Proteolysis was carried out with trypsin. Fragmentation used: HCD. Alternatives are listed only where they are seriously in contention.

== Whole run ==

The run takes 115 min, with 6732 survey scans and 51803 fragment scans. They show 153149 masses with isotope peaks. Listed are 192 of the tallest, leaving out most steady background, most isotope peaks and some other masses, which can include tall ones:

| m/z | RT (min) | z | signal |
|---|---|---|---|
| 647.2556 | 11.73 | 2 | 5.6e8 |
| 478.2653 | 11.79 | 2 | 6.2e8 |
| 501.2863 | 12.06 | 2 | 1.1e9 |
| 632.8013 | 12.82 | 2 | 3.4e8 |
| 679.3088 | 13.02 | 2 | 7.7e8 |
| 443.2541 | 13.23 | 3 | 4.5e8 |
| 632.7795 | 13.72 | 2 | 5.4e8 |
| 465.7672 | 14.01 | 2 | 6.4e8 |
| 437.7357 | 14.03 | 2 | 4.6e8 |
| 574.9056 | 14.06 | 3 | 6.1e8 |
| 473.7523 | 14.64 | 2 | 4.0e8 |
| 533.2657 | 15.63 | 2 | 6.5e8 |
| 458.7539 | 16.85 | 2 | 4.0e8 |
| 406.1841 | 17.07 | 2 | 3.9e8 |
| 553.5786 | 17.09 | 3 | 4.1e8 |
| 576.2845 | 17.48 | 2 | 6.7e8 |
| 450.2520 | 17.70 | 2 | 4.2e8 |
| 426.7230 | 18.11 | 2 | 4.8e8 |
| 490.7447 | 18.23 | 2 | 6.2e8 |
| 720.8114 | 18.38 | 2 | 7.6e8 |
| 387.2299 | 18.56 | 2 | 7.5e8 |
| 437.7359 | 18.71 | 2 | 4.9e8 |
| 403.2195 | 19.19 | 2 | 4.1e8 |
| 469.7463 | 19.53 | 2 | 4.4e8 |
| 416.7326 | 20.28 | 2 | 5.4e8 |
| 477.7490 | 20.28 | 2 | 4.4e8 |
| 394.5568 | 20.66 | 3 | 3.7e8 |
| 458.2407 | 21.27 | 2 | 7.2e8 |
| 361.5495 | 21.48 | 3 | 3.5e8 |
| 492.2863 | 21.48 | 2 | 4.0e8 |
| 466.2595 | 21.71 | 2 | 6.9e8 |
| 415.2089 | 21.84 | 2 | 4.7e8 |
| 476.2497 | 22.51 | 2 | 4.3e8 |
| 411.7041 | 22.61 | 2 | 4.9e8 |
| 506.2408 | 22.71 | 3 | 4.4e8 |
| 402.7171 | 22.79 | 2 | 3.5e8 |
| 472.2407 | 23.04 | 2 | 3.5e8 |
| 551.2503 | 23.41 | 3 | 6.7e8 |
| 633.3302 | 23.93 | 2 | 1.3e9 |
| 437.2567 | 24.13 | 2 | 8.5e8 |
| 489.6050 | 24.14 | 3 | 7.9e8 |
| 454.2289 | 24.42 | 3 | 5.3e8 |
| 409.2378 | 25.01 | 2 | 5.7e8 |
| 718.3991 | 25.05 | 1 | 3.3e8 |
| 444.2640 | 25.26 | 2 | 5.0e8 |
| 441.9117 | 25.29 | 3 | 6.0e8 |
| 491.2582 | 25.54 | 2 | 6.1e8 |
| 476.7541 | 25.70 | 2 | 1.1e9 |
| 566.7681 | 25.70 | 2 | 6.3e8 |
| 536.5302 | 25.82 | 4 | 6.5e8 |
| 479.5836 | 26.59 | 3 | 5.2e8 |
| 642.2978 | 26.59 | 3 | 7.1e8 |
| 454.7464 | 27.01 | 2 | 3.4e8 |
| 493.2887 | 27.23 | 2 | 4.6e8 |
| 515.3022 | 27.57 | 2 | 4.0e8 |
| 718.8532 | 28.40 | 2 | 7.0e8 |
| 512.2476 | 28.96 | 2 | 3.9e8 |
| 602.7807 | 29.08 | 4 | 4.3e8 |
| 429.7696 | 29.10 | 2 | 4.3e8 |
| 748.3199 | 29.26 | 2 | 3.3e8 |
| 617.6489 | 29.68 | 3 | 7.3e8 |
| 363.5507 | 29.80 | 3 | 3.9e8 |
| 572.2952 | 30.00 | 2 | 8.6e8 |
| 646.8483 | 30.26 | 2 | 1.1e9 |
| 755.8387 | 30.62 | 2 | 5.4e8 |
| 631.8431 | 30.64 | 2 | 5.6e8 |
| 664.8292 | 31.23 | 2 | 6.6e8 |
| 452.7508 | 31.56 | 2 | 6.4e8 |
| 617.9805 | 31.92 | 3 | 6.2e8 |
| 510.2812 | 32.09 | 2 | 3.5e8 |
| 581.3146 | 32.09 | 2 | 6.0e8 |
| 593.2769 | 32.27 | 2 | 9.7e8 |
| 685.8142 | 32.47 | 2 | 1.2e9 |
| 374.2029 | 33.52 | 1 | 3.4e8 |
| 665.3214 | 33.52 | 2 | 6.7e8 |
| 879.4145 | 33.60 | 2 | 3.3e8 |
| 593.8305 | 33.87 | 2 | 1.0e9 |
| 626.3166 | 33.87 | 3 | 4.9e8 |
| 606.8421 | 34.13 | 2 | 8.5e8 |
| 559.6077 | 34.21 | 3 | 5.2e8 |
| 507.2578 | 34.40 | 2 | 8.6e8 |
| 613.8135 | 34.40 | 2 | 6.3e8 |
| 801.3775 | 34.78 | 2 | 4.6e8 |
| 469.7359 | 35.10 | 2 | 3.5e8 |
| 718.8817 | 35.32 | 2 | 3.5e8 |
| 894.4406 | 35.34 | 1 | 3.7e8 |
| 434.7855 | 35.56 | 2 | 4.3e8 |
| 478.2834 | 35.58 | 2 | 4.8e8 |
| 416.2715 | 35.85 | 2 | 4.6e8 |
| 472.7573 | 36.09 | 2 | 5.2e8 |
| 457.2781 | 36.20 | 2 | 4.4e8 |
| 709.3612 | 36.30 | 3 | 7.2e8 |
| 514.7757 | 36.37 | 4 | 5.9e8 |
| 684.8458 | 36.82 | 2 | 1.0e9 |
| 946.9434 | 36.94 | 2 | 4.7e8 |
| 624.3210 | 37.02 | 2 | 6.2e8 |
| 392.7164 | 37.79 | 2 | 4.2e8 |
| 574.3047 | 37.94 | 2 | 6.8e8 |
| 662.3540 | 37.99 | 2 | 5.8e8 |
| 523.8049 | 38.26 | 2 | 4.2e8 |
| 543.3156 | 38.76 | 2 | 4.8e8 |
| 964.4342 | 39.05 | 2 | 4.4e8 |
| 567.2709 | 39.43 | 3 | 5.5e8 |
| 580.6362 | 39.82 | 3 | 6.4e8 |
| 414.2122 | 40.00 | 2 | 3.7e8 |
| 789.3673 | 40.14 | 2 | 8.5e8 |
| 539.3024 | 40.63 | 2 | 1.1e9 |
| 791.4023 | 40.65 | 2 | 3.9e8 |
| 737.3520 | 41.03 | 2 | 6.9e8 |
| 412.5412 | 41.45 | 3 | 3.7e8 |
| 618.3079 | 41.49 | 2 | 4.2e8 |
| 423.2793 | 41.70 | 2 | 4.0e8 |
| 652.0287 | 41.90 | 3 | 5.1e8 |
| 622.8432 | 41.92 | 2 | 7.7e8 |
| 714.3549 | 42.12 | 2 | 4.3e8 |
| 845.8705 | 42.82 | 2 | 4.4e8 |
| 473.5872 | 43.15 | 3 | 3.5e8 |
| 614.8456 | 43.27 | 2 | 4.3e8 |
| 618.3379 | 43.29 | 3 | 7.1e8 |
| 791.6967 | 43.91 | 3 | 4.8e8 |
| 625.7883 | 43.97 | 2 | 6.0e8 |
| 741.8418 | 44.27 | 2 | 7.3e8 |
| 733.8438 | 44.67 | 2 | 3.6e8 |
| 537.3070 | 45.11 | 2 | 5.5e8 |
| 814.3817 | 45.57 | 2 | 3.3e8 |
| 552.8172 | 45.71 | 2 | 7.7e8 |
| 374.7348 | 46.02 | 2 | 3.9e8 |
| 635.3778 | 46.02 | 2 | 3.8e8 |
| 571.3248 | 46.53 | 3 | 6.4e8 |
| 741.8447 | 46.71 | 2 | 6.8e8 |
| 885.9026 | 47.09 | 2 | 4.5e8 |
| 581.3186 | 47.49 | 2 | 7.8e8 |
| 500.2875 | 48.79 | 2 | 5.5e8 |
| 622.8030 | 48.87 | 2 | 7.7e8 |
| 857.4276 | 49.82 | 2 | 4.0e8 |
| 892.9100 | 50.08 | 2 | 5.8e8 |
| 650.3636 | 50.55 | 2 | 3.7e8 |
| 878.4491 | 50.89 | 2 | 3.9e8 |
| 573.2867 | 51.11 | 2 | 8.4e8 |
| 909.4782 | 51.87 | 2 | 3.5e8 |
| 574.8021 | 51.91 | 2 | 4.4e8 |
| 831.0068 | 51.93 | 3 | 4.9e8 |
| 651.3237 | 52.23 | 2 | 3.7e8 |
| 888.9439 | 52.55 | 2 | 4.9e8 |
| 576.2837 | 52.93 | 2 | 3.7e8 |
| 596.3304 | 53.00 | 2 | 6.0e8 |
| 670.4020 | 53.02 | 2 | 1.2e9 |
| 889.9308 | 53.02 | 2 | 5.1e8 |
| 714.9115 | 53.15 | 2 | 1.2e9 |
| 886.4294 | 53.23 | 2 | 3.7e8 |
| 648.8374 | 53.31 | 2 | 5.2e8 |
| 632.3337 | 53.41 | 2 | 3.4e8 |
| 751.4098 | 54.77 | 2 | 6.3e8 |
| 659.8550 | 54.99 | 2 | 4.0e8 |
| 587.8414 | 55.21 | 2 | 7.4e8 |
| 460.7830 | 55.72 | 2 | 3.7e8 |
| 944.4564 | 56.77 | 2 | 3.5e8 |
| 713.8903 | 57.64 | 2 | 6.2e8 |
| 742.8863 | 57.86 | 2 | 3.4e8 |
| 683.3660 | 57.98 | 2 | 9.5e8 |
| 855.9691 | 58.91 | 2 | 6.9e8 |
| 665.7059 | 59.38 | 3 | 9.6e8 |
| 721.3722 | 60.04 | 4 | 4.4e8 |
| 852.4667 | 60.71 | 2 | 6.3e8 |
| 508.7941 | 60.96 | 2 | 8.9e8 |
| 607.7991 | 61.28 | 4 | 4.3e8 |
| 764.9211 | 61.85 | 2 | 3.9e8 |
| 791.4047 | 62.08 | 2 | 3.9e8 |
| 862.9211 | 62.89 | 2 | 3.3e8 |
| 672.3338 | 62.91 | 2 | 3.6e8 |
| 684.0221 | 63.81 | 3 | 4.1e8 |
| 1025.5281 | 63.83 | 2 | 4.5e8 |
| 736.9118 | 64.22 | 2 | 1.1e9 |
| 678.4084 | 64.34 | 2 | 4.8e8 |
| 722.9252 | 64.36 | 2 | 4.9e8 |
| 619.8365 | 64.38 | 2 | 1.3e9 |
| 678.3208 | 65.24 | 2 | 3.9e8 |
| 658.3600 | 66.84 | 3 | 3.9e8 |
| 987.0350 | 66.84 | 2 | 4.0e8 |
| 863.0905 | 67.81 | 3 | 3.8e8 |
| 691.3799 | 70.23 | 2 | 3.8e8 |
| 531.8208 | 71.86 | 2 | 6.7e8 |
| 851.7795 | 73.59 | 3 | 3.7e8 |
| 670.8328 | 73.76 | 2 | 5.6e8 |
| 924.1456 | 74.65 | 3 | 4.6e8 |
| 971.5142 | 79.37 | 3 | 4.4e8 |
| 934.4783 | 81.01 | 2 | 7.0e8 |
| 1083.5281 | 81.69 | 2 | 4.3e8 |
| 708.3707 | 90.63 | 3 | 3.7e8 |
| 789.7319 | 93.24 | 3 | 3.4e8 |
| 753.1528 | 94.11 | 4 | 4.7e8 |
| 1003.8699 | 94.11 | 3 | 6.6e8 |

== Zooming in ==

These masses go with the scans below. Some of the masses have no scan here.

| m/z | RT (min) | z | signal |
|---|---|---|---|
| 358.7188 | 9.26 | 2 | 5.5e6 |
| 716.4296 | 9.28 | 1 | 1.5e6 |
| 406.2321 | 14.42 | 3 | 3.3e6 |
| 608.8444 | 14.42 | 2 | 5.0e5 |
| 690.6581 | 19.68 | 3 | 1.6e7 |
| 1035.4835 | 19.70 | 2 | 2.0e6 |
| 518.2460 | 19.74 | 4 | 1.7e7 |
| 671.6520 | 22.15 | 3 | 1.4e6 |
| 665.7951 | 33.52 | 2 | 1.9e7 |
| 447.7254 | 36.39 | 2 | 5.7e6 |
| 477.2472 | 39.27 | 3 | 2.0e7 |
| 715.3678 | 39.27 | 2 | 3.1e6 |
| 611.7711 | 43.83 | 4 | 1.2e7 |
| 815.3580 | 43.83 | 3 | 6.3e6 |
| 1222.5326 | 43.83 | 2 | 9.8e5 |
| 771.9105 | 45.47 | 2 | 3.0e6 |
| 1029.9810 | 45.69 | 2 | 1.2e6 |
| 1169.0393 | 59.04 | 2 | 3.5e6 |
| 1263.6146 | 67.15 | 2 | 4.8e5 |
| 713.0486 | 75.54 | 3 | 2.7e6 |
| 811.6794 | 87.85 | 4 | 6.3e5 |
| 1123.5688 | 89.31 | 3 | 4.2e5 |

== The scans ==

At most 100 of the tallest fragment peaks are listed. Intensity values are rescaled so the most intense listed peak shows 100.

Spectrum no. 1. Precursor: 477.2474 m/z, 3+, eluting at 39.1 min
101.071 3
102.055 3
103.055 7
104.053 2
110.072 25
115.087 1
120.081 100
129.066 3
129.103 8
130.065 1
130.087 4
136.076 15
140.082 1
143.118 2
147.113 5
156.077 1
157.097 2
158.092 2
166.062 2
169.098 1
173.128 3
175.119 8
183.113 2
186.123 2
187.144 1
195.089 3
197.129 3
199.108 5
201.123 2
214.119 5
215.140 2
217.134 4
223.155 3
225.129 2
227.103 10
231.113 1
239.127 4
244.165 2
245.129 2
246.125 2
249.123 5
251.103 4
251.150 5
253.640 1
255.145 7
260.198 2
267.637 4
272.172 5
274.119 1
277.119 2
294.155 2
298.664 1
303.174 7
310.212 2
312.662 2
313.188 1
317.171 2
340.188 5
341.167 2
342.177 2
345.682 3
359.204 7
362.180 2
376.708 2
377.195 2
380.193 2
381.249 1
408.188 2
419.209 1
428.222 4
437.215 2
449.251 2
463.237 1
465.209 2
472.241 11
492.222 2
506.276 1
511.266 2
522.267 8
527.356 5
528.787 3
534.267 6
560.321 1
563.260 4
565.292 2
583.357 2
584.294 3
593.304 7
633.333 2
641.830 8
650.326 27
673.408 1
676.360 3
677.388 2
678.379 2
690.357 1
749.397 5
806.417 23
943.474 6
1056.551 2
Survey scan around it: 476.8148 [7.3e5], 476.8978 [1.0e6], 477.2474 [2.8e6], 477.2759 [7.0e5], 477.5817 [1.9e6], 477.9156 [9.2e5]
Peak identities:
101.07	GA-CO internal
102.06	E immonium
110.07	H immonium
120.08	F immonium
129.07	GA internal
129.10	GV-CO internal
136.08	Y immonium
157.10	GV internal
158.09	y1-NH3
175.12	y1
195.09	HG internal
199.11	PE-CO internal
214.12	GVG internal
217.13	a2
223.16	LH-CO internal
227.10	PE internal
245.13	b2
251.10	YS internal
251.15	LH internal
255.15	y2-NH3
272.17	y2
294.16	HGV internal
312.66	b5++
340.19	PEL internal
341.17	b6++
342.18	y3-NH3
359.20	y3
362.18	ELH-H2O internal
380.19	ELH internal
428.22	y12+++
437.22	ELHG internal
463.24	y9-H2O++
472.24	y9++
522.27	y4
528.79	y10++
534.27	PELHG internal
584.29	y11-H2O++
593.30	y5
633.33	PELHGV internal
641.83	y12++
650.33	y6
749.40	y7
806.42	y8
943.47	y9
1056.55	y10
Suggested sequence: FPELHGVGAYSPR - 0.99

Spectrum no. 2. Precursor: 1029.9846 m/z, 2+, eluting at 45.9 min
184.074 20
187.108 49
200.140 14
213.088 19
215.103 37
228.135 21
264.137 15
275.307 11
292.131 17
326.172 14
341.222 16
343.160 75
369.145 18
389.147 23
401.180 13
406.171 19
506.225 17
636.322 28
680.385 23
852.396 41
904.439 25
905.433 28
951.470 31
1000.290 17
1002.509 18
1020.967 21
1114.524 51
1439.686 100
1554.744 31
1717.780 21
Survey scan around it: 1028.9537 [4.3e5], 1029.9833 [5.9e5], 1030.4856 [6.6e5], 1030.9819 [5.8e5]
Peak identities:
187.11	a2
200.14	y2-H2O
213.09	PD internal
215.10	b2
228.14	VQ internal
264.14	QY-CO internal
292.13	QY internal
326.17	PDI internal
343.16	b3
406.17	QYN internal
506.23	b4
636.32	y6
852.40	y8
951.47	y9
1020.97	precursor-H2O++
1114.52	y10
1439.69	y13
Suggested sequence: DVQYNPDIYVTDSTTEAK - 0.90

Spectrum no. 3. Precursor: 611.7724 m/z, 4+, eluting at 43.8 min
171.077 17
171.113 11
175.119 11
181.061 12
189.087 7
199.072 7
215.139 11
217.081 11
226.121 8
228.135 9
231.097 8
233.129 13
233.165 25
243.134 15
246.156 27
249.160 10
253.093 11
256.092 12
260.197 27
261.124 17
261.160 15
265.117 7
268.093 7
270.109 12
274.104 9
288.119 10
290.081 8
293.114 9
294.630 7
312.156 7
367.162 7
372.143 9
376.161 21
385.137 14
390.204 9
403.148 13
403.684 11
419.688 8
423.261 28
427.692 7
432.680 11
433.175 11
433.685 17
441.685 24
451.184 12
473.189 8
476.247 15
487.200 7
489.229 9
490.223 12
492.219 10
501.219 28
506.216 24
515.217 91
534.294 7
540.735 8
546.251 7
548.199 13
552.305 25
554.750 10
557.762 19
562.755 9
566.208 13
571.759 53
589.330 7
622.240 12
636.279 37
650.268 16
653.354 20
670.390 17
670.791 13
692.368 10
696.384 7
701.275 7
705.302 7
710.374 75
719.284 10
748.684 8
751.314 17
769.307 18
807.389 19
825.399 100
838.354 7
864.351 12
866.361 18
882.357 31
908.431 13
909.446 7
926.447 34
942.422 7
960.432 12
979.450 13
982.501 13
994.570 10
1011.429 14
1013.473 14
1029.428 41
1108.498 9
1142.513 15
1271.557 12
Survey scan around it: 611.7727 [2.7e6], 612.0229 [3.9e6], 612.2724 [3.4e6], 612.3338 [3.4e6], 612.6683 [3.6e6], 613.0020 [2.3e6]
Peak identities:
171.08	ST-H2O internal
189.09	ST internal
199.07	TD-H2O internal
215.14	LE-CO internal
217.08	TD internal
231.10	TE internal
233.13	a2
233.17	FL-CO internal
243.13	LE internal
253.09	HD internal
256.09	TDG-H2O internal
260.20	y2
261.12	b2
261.16	FL internal
265.12	EY-CO internal
270.11	GTE-H2O internal
274.10	TDG internal
288.12	GTE internal
290.08	EC(+57.02) internal
293.11	EY internal
376.16	b6++
390.20	FLE internal
403.15	DGTE internal
423.26	y3
432.68	b7-H2O++
441.69	b7++
451.18	GTEY internal
506.22	b8-H2O++
515.22	b8++
534.29	y4-H2O
552.31	y4
562.76	b9-H2O++
571.76	b9++
636.28	b10++
650.27	b5
653.35	y5
692.37	y6-H2O
710.37	y6
751.31	b6
807.39	y7-H2O
825.40	y7
864.35	b7-H2O
882.36	b7
908.43	y8-H2O
926.45	y8
1013.47	y9
1029.43	b8
1142.51	b9
1271.56	b10
Suggested sequence: YPHDHTMFLEC(+57.02)STDGTEYIK - 0.99

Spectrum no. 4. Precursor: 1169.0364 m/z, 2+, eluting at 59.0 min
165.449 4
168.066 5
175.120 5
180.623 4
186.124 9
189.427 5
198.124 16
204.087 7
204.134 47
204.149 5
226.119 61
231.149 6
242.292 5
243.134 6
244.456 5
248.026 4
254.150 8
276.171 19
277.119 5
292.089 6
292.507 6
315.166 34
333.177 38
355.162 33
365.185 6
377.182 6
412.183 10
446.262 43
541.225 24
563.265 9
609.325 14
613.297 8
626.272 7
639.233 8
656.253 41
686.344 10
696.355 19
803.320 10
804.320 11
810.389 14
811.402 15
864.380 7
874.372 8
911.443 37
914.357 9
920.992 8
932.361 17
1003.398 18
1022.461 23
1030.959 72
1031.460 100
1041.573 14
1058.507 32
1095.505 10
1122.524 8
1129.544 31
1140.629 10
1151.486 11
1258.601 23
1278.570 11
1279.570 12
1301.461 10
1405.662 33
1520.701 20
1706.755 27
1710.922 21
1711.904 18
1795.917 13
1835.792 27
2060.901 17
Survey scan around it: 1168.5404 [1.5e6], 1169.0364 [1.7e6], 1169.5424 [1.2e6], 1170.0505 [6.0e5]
Peak identities:
186.12	y2-H2O
198.12	PQ-CO internal
204.13	y2
226.12	PQ internal
243.13	LE internal
276.17	b2
277.12	FE internal
315.17	y3-H2O
333.18	y3
355.16	PQE internal
412.18	PQEG internal
446.26	y4
541.23	PQEGE internal
609.33	y5
613.30	b5-NH3
656.25	PQEGED internal
696.36	y6
810.39	y7
864.38	b15++
911.44	y8
1022.46	y18-NH3++
1030.96	y18++
1031.46	y18++ M+1
1058.51	y9
1129.54	y10
1258.60	y11
1278.57	b11
1279.57	b11 M+1
1405.66	y12
1520.70	y13
1706.76	y15
1835.79	y16
2060.90	y18
Suggested sequence: FKPQEGEDFEAFTNSYLEGK at M+1 - 0.85

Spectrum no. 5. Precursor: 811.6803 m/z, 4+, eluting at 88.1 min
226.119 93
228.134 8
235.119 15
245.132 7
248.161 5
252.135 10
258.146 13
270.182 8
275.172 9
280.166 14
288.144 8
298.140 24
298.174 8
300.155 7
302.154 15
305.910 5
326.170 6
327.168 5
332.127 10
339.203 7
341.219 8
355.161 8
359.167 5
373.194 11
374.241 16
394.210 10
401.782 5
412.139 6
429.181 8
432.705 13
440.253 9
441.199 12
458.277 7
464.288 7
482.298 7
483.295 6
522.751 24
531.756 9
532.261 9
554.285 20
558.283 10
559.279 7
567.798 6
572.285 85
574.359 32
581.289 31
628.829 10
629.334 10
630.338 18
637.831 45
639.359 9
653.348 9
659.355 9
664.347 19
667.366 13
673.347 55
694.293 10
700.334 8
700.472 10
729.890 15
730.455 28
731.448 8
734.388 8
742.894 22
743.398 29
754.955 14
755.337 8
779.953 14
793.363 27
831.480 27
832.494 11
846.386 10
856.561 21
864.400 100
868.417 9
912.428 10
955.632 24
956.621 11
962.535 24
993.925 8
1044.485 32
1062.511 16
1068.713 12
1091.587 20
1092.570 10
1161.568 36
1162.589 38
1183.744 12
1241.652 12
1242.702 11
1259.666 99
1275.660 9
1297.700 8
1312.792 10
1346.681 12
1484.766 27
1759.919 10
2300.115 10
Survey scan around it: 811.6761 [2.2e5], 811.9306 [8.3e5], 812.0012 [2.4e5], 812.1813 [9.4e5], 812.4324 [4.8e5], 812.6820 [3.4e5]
Peak identities:
226.12	PQ internal
228.13	VQ internal
235.12	b2
245.13	IM internal
258.15	y2-NH3
275.17	y2
280.17	PTV-H2O internal
288.14	b3-H2O
298.14	PAE internal
298.17	PTV internal
302.15	IMG internal
332.13	AEM internal
339.20	LPQ internal
341.22	IVQ internal
374.24	y3
394.21	PQPA internal
429.18	PAEM internal
432.71	b8++
482.30	PTVLA internal
522.75	b10-H2O++
531.76	b10++
532.26	b10++ M+1
572.29	b11-H2O++
574.36	y5
581.29	b11++
628.83	b12-H2O++
629.33	b12-H2O++ M+1
630.34	y12++
637.83	b12++
664.35	b13-H2O++
673.35	b13++
694.29	b6
729.89	b14++
730.46	y7
734.39	y14-NH3++
742.89	y14++
743.40	y14++ M+1
793.36	b7
831.48	y8
846.39	b8-H2O
864.40	b8
962.54	y9
1044.49	b10-H2O
1062.51	b10
1091.59	y10
1161.57	b11
1241.65	y12-H2O
1259.67	y12
1484.77	y14
1759.92	b17
Suggested sequence: HPALC(+57.02)DVAPTVLAIMGLPQPAEMTGVSIVQK - 0.99

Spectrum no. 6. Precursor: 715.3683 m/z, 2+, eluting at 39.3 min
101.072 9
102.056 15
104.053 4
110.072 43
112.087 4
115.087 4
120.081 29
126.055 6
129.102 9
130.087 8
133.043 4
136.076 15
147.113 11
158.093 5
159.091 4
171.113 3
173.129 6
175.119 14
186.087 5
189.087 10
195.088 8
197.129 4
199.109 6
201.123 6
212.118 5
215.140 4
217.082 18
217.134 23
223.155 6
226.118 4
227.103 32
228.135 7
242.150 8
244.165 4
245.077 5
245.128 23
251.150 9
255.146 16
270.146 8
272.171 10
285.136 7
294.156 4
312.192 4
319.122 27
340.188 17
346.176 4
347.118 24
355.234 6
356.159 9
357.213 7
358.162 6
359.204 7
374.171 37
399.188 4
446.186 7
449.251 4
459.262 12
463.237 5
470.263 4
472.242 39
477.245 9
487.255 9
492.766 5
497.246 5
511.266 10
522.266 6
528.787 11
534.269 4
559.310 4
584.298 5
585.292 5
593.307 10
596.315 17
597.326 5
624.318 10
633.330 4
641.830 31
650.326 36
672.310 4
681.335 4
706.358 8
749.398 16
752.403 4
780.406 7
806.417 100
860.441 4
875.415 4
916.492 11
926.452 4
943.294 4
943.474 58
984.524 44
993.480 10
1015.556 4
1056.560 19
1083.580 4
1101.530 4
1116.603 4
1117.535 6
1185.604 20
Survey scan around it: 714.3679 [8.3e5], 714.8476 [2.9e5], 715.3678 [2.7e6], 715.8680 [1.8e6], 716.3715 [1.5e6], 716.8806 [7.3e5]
Same neutral mass as scan 1, in a different charge state and at about the same time. The peaks in common include that scan's y6, y7, y8, y9, y9++, y10, y10++ and y12++.
Peak identities:
102.06	E immonium
110.07	H immonium
112.09	R-NH3 immonium
120.08	F immonium
136.08	Y immonium
158.09	y1-NH3
175.12	y1
195.09	HG internal
199.11	PE-CO internal
217.13	a2
223.16	LH-CO internal
227.10	PE internal
228.14	VGA internal
245.13	b2
251.15	LH internal
255.15	y2-NH3
272.17	y2
294.16	HGV internal
340.19	PEL internal
346.18	a3
356.16	b3-H2O
359.20	y3
374.17	b3
459.26	a4
463.24	y9-H2O++
472.24	y9++
477.25	PELH internal
487.26	b4
522.27	y4
528.79	y10++
534.27	PELHG internal
584.30	y11-H2O++
593.31	y5
624.32	b5
641.83	y12++
650.33	y6
681.34	b6
706.36	precursor-H2O++
749.40	y7
780.41	b7
806.42	y8
926.45	y9-NH3
943.47	y9
1056.56	y10
1185.60	y11
Suggested sequence: FPELHGVGAYSPR - 0.99

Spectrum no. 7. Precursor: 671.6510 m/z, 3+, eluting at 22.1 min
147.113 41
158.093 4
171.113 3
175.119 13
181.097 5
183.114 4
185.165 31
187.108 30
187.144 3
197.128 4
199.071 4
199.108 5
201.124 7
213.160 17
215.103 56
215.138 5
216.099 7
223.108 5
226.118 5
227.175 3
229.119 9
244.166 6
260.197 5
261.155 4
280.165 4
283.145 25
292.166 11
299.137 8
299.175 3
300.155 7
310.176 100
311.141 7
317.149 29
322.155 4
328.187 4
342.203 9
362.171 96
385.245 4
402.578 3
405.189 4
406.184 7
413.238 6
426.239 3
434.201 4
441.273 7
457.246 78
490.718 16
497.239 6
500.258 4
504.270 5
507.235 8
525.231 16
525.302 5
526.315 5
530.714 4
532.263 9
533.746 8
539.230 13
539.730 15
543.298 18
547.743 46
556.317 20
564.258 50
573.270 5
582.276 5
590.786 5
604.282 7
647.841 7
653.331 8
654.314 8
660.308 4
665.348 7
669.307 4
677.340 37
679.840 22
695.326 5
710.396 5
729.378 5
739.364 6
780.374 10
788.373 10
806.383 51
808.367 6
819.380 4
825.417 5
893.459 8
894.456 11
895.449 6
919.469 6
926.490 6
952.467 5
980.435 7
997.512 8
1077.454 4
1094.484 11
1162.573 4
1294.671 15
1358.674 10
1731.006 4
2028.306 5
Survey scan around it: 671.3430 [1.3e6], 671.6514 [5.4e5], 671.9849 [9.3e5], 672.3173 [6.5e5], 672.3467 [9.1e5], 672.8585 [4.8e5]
Peak identities:
158.09	y1-NH3
175.12	y1
300.16	ELG internal
405.19	b7++
406.18	y4
413.24	IELG internal
490.72	b9++
504.27	a5
507.24	y5
532.26	b5
539.23	b10-NH3++
539.73	b10-NH3++ M+1
547.74	b10++
564.26	y6
604.28	b11++
660.31	y7-NH3
677.34	y7
695.33	b6
788.37	y8-H2O
806.38	y8
919.47	y9
980.44	b9
1077.45	b10-NH3
1094.48	b10
Suggested sequence: TGVHHYNGNNIELGTACGR - 0.98

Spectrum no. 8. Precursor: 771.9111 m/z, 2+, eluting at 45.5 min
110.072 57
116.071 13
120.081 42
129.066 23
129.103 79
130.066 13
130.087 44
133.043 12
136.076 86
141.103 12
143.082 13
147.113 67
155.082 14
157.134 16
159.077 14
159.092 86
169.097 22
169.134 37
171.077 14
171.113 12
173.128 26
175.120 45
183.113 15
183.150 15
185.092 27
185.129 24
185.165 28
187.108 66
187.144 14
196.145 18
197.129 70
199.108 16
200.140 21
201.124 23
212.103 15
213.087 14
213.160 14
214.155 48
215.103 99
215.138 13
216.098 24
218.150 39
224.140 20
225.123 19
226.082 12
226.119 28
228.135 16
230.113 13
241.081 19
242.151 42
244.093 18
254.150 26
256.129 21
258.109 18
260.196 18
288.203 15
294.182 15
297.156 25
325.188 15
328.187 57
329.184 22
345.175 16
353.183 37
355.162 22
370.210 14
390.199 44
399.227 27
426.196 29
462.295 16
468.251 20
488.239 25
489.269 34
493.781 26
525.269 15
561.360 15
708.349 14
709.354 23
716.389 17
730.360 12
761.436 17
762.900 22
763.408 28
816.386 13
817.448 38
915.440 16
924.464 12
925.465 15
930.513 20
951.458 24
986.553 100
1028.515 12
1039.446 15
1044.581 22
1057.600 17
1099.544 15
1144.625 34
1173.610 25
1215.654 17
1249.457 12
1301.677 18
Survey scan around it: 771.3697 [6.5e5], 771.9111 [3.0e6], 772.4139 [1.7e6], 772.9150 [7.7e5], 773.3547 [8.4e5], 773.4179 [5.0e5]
Peak identities:
129.10	y1-H2O
130.09	y1-NH3
147.11	y1
200.14	y2-H2O
201.12	y2-NH3
214.16	a2
218.15	y2
224.14	b2-H2O
225.12	b2-NH3
242.15	b2
244.09	GDA internal
329.18	NIT internal
353.18	b3-NH3
370.21	b3
390.20	y4
489.27	y5
709.35	b6-NH3
716.39	y7
762.90	precursor-H2O++
763.41	precursor-NH3++
817.45	y8
930.51	y9
1044.58	y10
1173.61	y11
1301.68	y12
Suggested sequence: QLQENITNIVGDAK - 0.99

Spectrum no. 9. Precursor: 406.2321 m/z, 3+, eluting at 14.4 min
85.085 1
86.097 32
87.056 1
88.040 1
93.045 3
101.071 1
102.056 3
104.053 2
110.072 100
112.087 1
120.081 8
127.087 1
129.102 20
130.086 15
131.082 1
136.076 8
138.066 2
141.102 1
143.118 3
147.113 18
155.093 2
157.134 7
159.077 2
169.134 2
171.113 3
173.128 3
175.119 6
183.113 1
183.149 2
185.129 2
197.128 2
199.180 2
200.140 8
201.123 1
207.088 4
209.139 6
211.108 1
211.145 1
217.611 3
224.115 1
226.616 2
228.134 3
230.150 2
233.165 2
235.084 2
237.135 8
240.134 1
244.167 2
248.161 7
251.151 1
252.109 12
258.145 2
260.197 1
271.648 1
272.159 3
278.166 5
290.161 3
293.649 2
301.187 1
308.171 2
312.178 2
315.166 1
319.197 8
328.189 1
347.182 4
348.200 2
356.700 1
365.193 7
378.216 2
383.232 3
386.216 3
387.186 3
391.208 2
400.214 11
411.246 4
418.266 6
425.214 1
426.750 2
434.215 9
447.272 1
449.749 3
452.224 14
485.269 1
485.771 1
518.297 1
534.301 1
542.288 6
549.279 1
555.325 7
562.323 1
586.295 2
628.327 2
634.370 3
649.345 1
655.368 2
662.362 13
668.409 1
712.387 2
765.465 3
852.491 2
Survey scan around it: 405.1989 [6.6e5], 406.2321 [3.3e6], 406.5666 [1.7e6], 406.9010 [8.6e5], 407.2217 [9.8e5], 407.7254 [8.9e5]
Peak identities:
86.10	L/I immonium
87.06	N immonium
110.07	H immonium
129.10	y1-H2O
130.09	y1-NH3
143.12	VA-CO internal
147.11	y1
171.11	VA internal
183.15	PL-CO internal
200.14	NI-CO internal
201.12	y4-NH3++
209.14	HV-CO internal
211.15	PL internal
217.61	b4-H2O++
224.12	a2
226.62	b4++
228.13	NI internal
230.15	y2-H2O
235.08	b2-NH3
237.14	HV internal
248.16	y2
251.15	LH internal
252.11	b2
272.16	VAT internal
278.17	y5++
301.19	y3-H2O
308.17	HVA internal
315.17	NIS internal
319.20	y3
347.18	b3-H2O
348.20	PLH internal
365.19	b3
383.23	y7++
391.21	b7-H2O++
400.21	b7++
418.27	y4
426.75	y8++
434.22	b4-H2O
447.27	PLHV internal
449.75	b8++
452.22	b4
485.27	b9++
485.77	b9++ M+1
549.28	b5
555.33	y5
634.37	a6
662.36	b6
668.41	y6
765.47	y7
852.49	y8
Suggested sequence: HNISPLHVATK - 0.99

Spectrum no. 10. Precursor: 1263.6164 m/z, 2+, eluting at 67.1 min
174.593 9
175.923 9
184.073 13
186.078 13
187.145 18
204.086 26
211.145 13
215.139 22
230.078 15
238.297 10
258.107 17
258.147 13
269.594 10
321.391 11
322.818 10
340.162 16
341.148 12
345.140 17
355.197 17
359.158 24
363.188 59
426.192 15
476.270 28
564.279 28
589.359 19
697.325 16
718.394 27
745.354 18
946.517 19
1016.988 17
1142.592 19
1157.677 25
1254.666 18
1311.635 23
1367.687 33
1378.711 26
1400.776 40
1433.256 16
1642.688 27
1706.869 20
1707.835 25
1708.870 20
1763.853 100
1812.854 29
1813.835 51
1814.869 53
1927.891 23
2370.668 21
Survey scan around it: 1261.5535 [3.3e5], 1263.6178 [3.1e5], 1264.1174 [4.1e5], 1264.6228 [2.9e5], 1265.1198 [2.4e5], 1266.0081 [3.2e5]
Peak identities:
258.15	y2-H2O
340.16	PNQ internal
355.20	SGPL internal
363.19	y3
476.27	y4
589.36	y5
718.39	y6
745.35	b8-H2O
1367.69	y12
1706.87	y15
1763.85	y16
Suggested sequence: GSTSGPLYGPNQGSFMNIELISEK - 0.90

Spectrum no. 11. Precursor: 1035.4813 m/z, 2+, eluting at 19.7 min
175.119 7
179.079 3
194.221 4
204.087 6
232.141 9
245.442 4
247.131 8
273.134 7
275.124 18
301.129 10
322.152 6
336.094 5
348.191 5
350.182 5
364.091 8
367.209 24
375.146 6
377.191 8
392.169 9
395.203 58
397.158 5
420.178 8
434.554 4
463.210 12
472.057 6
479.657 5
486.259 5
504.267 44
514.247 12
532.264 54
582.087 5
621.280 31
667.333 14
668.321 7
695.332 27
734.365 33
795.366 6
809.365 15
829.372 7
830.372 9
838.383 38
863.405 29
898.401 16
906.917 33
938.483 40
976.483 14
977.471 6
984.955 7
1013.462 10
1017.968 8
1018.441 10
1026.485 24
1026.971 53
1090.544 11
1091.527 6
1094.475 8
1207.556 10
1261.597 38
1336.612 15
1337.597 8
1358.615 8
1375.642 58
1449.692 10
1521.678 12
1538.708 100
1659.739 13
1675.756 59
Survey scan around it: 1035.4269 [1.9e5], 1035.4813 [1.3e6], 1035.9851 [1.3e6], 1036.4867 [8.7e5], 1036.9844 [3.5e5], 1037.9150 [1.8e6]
Relative to scan 7, the neutral mass is about 57.02 Da heavier. Recurring here: that scan's b5, b6, b10 and y1. Moved by the same mass: scan 7's y4 to 463.21, y6 to 621.28, y7 to 734.37, y8 to 863.41, y9 to 976.48.
Peak identities:
175.12	y1
232.14	y2
247.13	HH-CO internal
273.13	HY-CO internal
275.12	HH internal
301.13	HY internal
367.21	a4
375.15	y3-NH3
377.19	b4-H2O
392.17	y3
395.20	b4
463.21	y4
504.27	a5
514.25	b5-H2O
532.26	b5
621.28	y6
667.33	a6
695.33	b6
734.37	y7
795.37	b15-H2O++
809.37	b7
829.37	y15-H2O++
838.38	y15++
863.41	y8
898.40	y16-NH3++
906.92	y16++
976.48	y9
984.96	y18++
1026.49	precursor-H2O++
1026.97	precursor-NH3++
1090.54	y10
1094.48	b10
1207.56	b11
1261.60	y12
1336.61	b12
1358.62	y13-NH3
1375.64	y13
1449.69	b13
1521.68	y14-NH3
1538.71	y14
1675.76	y15
Suggested sequence: TGVHHYNGNNIELGTAC(+57.02)GR - 0.99

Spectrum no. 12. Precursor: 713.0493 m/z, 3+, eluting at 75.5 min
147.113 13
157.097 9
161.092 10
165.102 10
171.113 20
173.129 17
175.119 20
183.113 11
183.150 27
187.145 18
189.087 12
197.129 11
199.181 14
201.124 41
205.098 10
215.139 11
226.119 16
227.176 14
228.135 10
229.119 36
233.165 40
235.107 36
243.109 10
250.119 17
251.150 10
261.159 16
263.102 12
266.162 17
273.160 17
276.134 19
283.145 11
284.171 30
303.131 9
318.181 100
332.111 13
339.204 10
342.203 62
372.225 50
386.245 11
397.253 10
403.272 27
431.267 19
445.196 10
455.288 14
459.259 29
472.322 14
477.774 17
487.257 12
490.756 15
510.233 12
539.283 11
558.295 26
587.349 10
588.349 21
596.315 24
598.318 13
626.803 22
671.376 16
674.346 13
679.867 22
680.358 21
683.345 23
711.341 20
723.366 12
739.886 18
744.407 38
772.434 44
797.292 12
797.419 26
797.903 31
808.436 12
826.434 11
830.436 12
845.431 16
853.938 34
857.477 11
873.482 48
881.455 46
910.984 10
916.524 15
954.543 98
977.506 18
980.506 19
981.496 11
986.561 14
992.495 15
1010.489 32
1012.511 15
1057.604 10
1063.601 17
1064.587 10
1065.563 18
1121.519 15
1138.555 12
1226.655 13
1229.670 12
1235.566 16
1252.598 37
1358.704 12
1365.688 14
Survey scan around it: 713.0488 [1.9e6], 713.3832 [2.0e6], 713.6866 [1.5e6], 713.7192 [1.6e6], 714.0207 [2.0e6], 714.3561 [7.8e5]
Peak identities:
147.11	y1
171.11	b2
318.18	b3
342.20	ILD internal
372.23	y3
403.27	a4
431.27	b4
455.29	ILDL internal
459.26	y4
596.32	y5
626.80	y11++
674.35	y12-H2O++
683.35	y12++
711.34	y6
739.89	y13++
845.43	y15-NH3++
853.94	y15++
881.46	y8
992.50	y9-H2O
1010.49	y9
1121.52	y10-NH3
1138.56	y10
1235.57	y11-NH3
1252.60	y11
1365.69	y12
Suggested sequence: LGFILDLLNQEGIDHSPQK - 0.99
Likely also present: TSNYDTDIFQPIFEAIHK [z=3] - b2 189.09, y2 284.17, b3 303.13, y6 744.41, b7 797.29, y8 954.54, y10 1229.67

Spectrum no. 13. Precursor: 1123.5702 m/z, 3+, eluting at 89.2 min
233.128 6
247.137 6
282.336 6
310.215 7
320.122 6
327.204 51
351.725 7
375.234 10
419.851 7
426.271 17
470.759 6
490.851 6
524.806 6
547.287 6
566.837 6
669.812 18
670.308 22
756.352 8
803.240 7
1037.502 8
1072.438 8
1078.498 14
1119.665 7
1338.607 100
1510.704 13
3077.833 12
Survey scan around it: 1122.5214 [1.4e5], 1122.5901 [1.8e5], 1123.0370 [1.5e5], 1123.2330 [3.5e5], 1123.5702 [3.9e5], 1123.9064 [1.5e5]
Peak identities:
310.22	IVP internal
327.20	b3
375.23	y3
426.27	b4
547.29	y5
669.81	y12++
670.31	y12++ M+1
1078.50	y10
1338.61	y12
Suggested sequence: VNIVPVIDGYVVESAIC(+57.02)SIPYGSQQMGDSLR at M+2 - 0.60

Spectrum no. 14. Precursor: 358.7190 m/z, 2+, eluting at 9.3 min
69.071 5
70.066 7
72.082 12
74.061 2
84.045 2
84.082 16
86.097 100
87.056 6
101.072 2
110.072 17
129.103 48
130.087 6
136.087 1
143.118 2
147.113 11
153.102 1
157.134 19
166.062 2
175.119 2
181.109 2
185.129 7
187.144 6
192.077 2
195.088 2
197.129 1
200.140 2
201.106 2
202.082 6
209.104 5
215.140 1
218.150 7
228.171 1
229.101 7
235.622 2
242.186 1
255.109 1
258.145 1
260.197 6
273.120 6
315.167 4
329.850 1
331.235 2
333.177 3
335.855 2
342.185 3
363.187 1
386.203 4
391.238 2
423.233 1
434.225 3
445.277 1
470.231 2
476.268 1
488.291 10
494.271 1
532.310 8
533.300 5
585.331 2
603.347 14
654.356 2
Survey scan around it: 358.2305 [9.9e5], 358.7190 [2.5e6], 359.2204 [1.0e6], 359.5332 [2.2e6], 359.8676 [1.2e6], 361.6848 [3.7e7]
Peak identities:
84.08	K-NH3 immonium
86.10	L/I immonium
87.06	N immonium
129.10	y1-H2O
130.09	y1-NH3
147.11	y1
157.13	a2
185.13	b2
200.14	y2-H2O
202.08	SN internal
218.15	y2
255.11	ASN-H2O internal
258.15	y5-NH3++
273.12	ASN internal
315.17	SNI internal
331.24	y3
386.20	b4
445.28	y4
532.31	y5
585.33	y6-H2O
603.35	y6
Suggested sequence: IASNIAK - 0.95

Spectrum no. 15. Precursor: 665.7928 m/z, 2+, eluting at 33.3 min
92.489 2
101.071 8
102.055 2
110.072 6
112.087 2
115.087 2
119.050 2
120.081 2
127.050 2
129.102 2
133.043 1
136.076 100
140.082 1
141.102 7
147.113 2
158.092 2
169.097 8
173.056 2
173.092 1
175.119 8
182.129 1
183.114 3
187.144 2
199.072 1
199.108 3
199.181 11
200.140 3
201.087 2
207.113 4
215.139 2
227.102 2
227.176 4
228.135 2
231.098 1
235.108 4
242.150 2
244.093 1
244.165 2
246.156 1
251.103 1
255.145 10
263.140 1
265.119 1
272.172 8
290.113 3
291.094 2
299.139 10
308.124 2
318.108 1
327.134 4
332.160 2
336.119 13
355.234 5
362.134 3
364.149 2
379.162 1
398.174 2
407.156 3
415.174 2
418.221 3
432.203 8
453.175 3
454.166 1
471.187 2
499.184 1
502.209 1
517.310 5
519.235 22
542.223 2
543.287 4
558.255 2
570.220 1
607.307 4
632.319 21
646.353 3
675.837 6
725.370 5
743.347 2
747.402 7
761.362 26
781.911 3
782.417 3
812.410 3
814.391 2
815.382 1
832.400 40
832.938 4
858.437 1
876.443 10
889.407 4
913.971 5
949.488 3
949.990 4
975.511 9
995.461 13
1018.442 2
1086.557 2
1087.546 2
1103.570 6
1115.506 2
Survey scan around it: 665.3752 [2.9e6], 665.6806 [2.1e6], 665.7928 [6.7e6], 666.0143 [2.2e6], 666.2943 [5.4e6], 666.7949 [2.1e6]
Peak identities:
102.06	E immonium
112.09	R-NH3 immonium
133.04	C(cam) immonium
136.08	Y immonium
158.09	y1-NH3
173.06	b2
173.09	AE-CO internal
175.12	y1
201.09	AE internal
207.11	YA-CO internal
235.11	YA internal
255.15	y2-NH3
272.17	y2
299.14	YY-CO internal
308.12	a3
318.11	b3-H2O
327.13	YY internal
336.12	b3
364.15	YAE internal
398.17	YYA internal
415.17	y3-NH3
432.20	y3
471.19	a4
499.18	b4
502.21	y4-NH3
519.24	y4
542.22	a5
570.22	b5
632.32	y5
743.35	y6-H2O
761.36	y6
814.39	y7-H2O
832.40	y7
995.46	y8
Suggested sequence: GDYYAEISC(+57.02)PR - 0.99

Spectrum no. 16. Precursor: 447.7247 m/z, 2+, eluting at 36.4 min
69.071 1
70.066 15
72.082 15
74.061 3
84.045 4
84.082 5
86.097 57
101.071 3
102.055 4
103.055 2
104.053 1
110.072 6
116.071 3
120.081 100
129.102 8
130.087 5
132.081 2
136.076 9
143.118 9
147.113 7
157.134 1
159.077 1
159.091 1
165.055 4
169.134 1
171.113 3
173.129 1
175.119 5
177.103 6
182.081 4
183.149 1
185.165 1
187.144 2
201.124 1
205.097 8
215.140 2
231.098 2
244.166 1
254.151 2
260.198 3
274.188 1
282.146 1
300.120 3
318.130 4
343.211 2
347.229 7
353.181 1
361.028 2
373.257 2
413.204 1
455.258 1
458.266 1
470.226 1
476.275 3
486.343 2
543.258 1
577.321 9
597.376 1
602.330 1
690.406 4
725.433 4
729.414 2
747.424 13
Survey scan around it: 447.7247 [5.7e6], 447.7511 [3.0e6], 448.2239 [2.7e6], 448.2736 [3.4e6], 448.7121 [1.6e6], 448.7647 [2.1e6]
Peak identities:
74.06	T immonium
84.05	E-H2O immonium
84.08	K-NH3 immonium
86.10	L/I immonium
102.06	E immonium
129.10	y1-H2O
130.09	y1-NH3
147.11	y1
260.20	y2
300.12	b3-H2O
318.13	b3
347.23	y3
458.27	y4-H2O
476.28	y4
577.32	y5
Suggested sequence: SETTESLK - 0.85

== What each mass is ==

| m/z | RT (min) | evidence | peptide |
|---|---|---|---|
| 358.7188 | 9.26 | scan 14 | IASNIAK |
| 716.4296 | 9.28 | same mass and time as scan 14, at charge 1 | IASNIAK |
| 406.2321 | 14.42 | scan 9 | HNISPLHVATK |
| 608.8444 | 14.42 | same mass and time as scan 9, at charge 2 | HNISPLHVATK |
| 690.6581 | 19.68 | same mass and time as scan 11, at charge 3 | TGVHHYNGNNIELGTAC(+57.02)GR |
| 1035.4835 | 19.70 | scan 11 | TGVHHYNGNNIELGTAC(+57.02)GR |
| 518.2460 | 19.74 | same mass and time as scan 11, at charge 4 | TGVHHYNGNNIELGTAC(+57.02)GR |
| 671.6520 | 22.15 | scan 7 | TGVHHYNGNNIELGTACGR |
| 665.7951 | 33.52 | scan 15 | GDYYAEISC(+57.02)PR |
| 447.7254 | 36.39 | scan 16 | SETTESLK |
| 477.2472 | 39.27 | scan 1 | FPELHGVGAYSPR |
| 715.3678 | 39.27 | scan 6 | FPELHGVGAYSPR |
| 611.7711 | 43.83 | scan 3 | YPHDHTMFLEC(+57.02)STDGTEYIK |
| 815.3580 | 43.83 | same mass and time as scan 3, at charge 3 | YPHDHTMFLEC(+57.02)STDGTEYIK |
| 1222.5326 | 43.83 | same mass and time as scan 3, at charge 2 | YPHDHTMFLEC(+57.02)STDGTEYIK |
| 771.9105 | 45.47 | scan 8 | QLQENITNIVGDAK |
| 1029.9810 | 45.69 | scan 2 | DVQYNPDIYVTDSTTEAK |
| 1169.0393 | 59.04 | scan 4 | FKPQEGEDFEAFTNSYLEGK at M+1 |
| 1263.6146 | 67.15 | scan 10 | GSTSGPLYGPNQGSFMNIELISEK |
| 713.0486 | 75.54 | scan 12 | LGFILDLLNQEGIDHSPQK |
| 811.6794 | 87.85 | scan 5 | HPALC(+57.02)DVAPTVLAIMGLPQPAEMTGVSIVQK |
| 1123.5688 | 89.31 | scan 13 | VNIVPVIDGYVVESAIC(+57.02)SIPYGSQQMGDSLR at M+2 (uncertain) |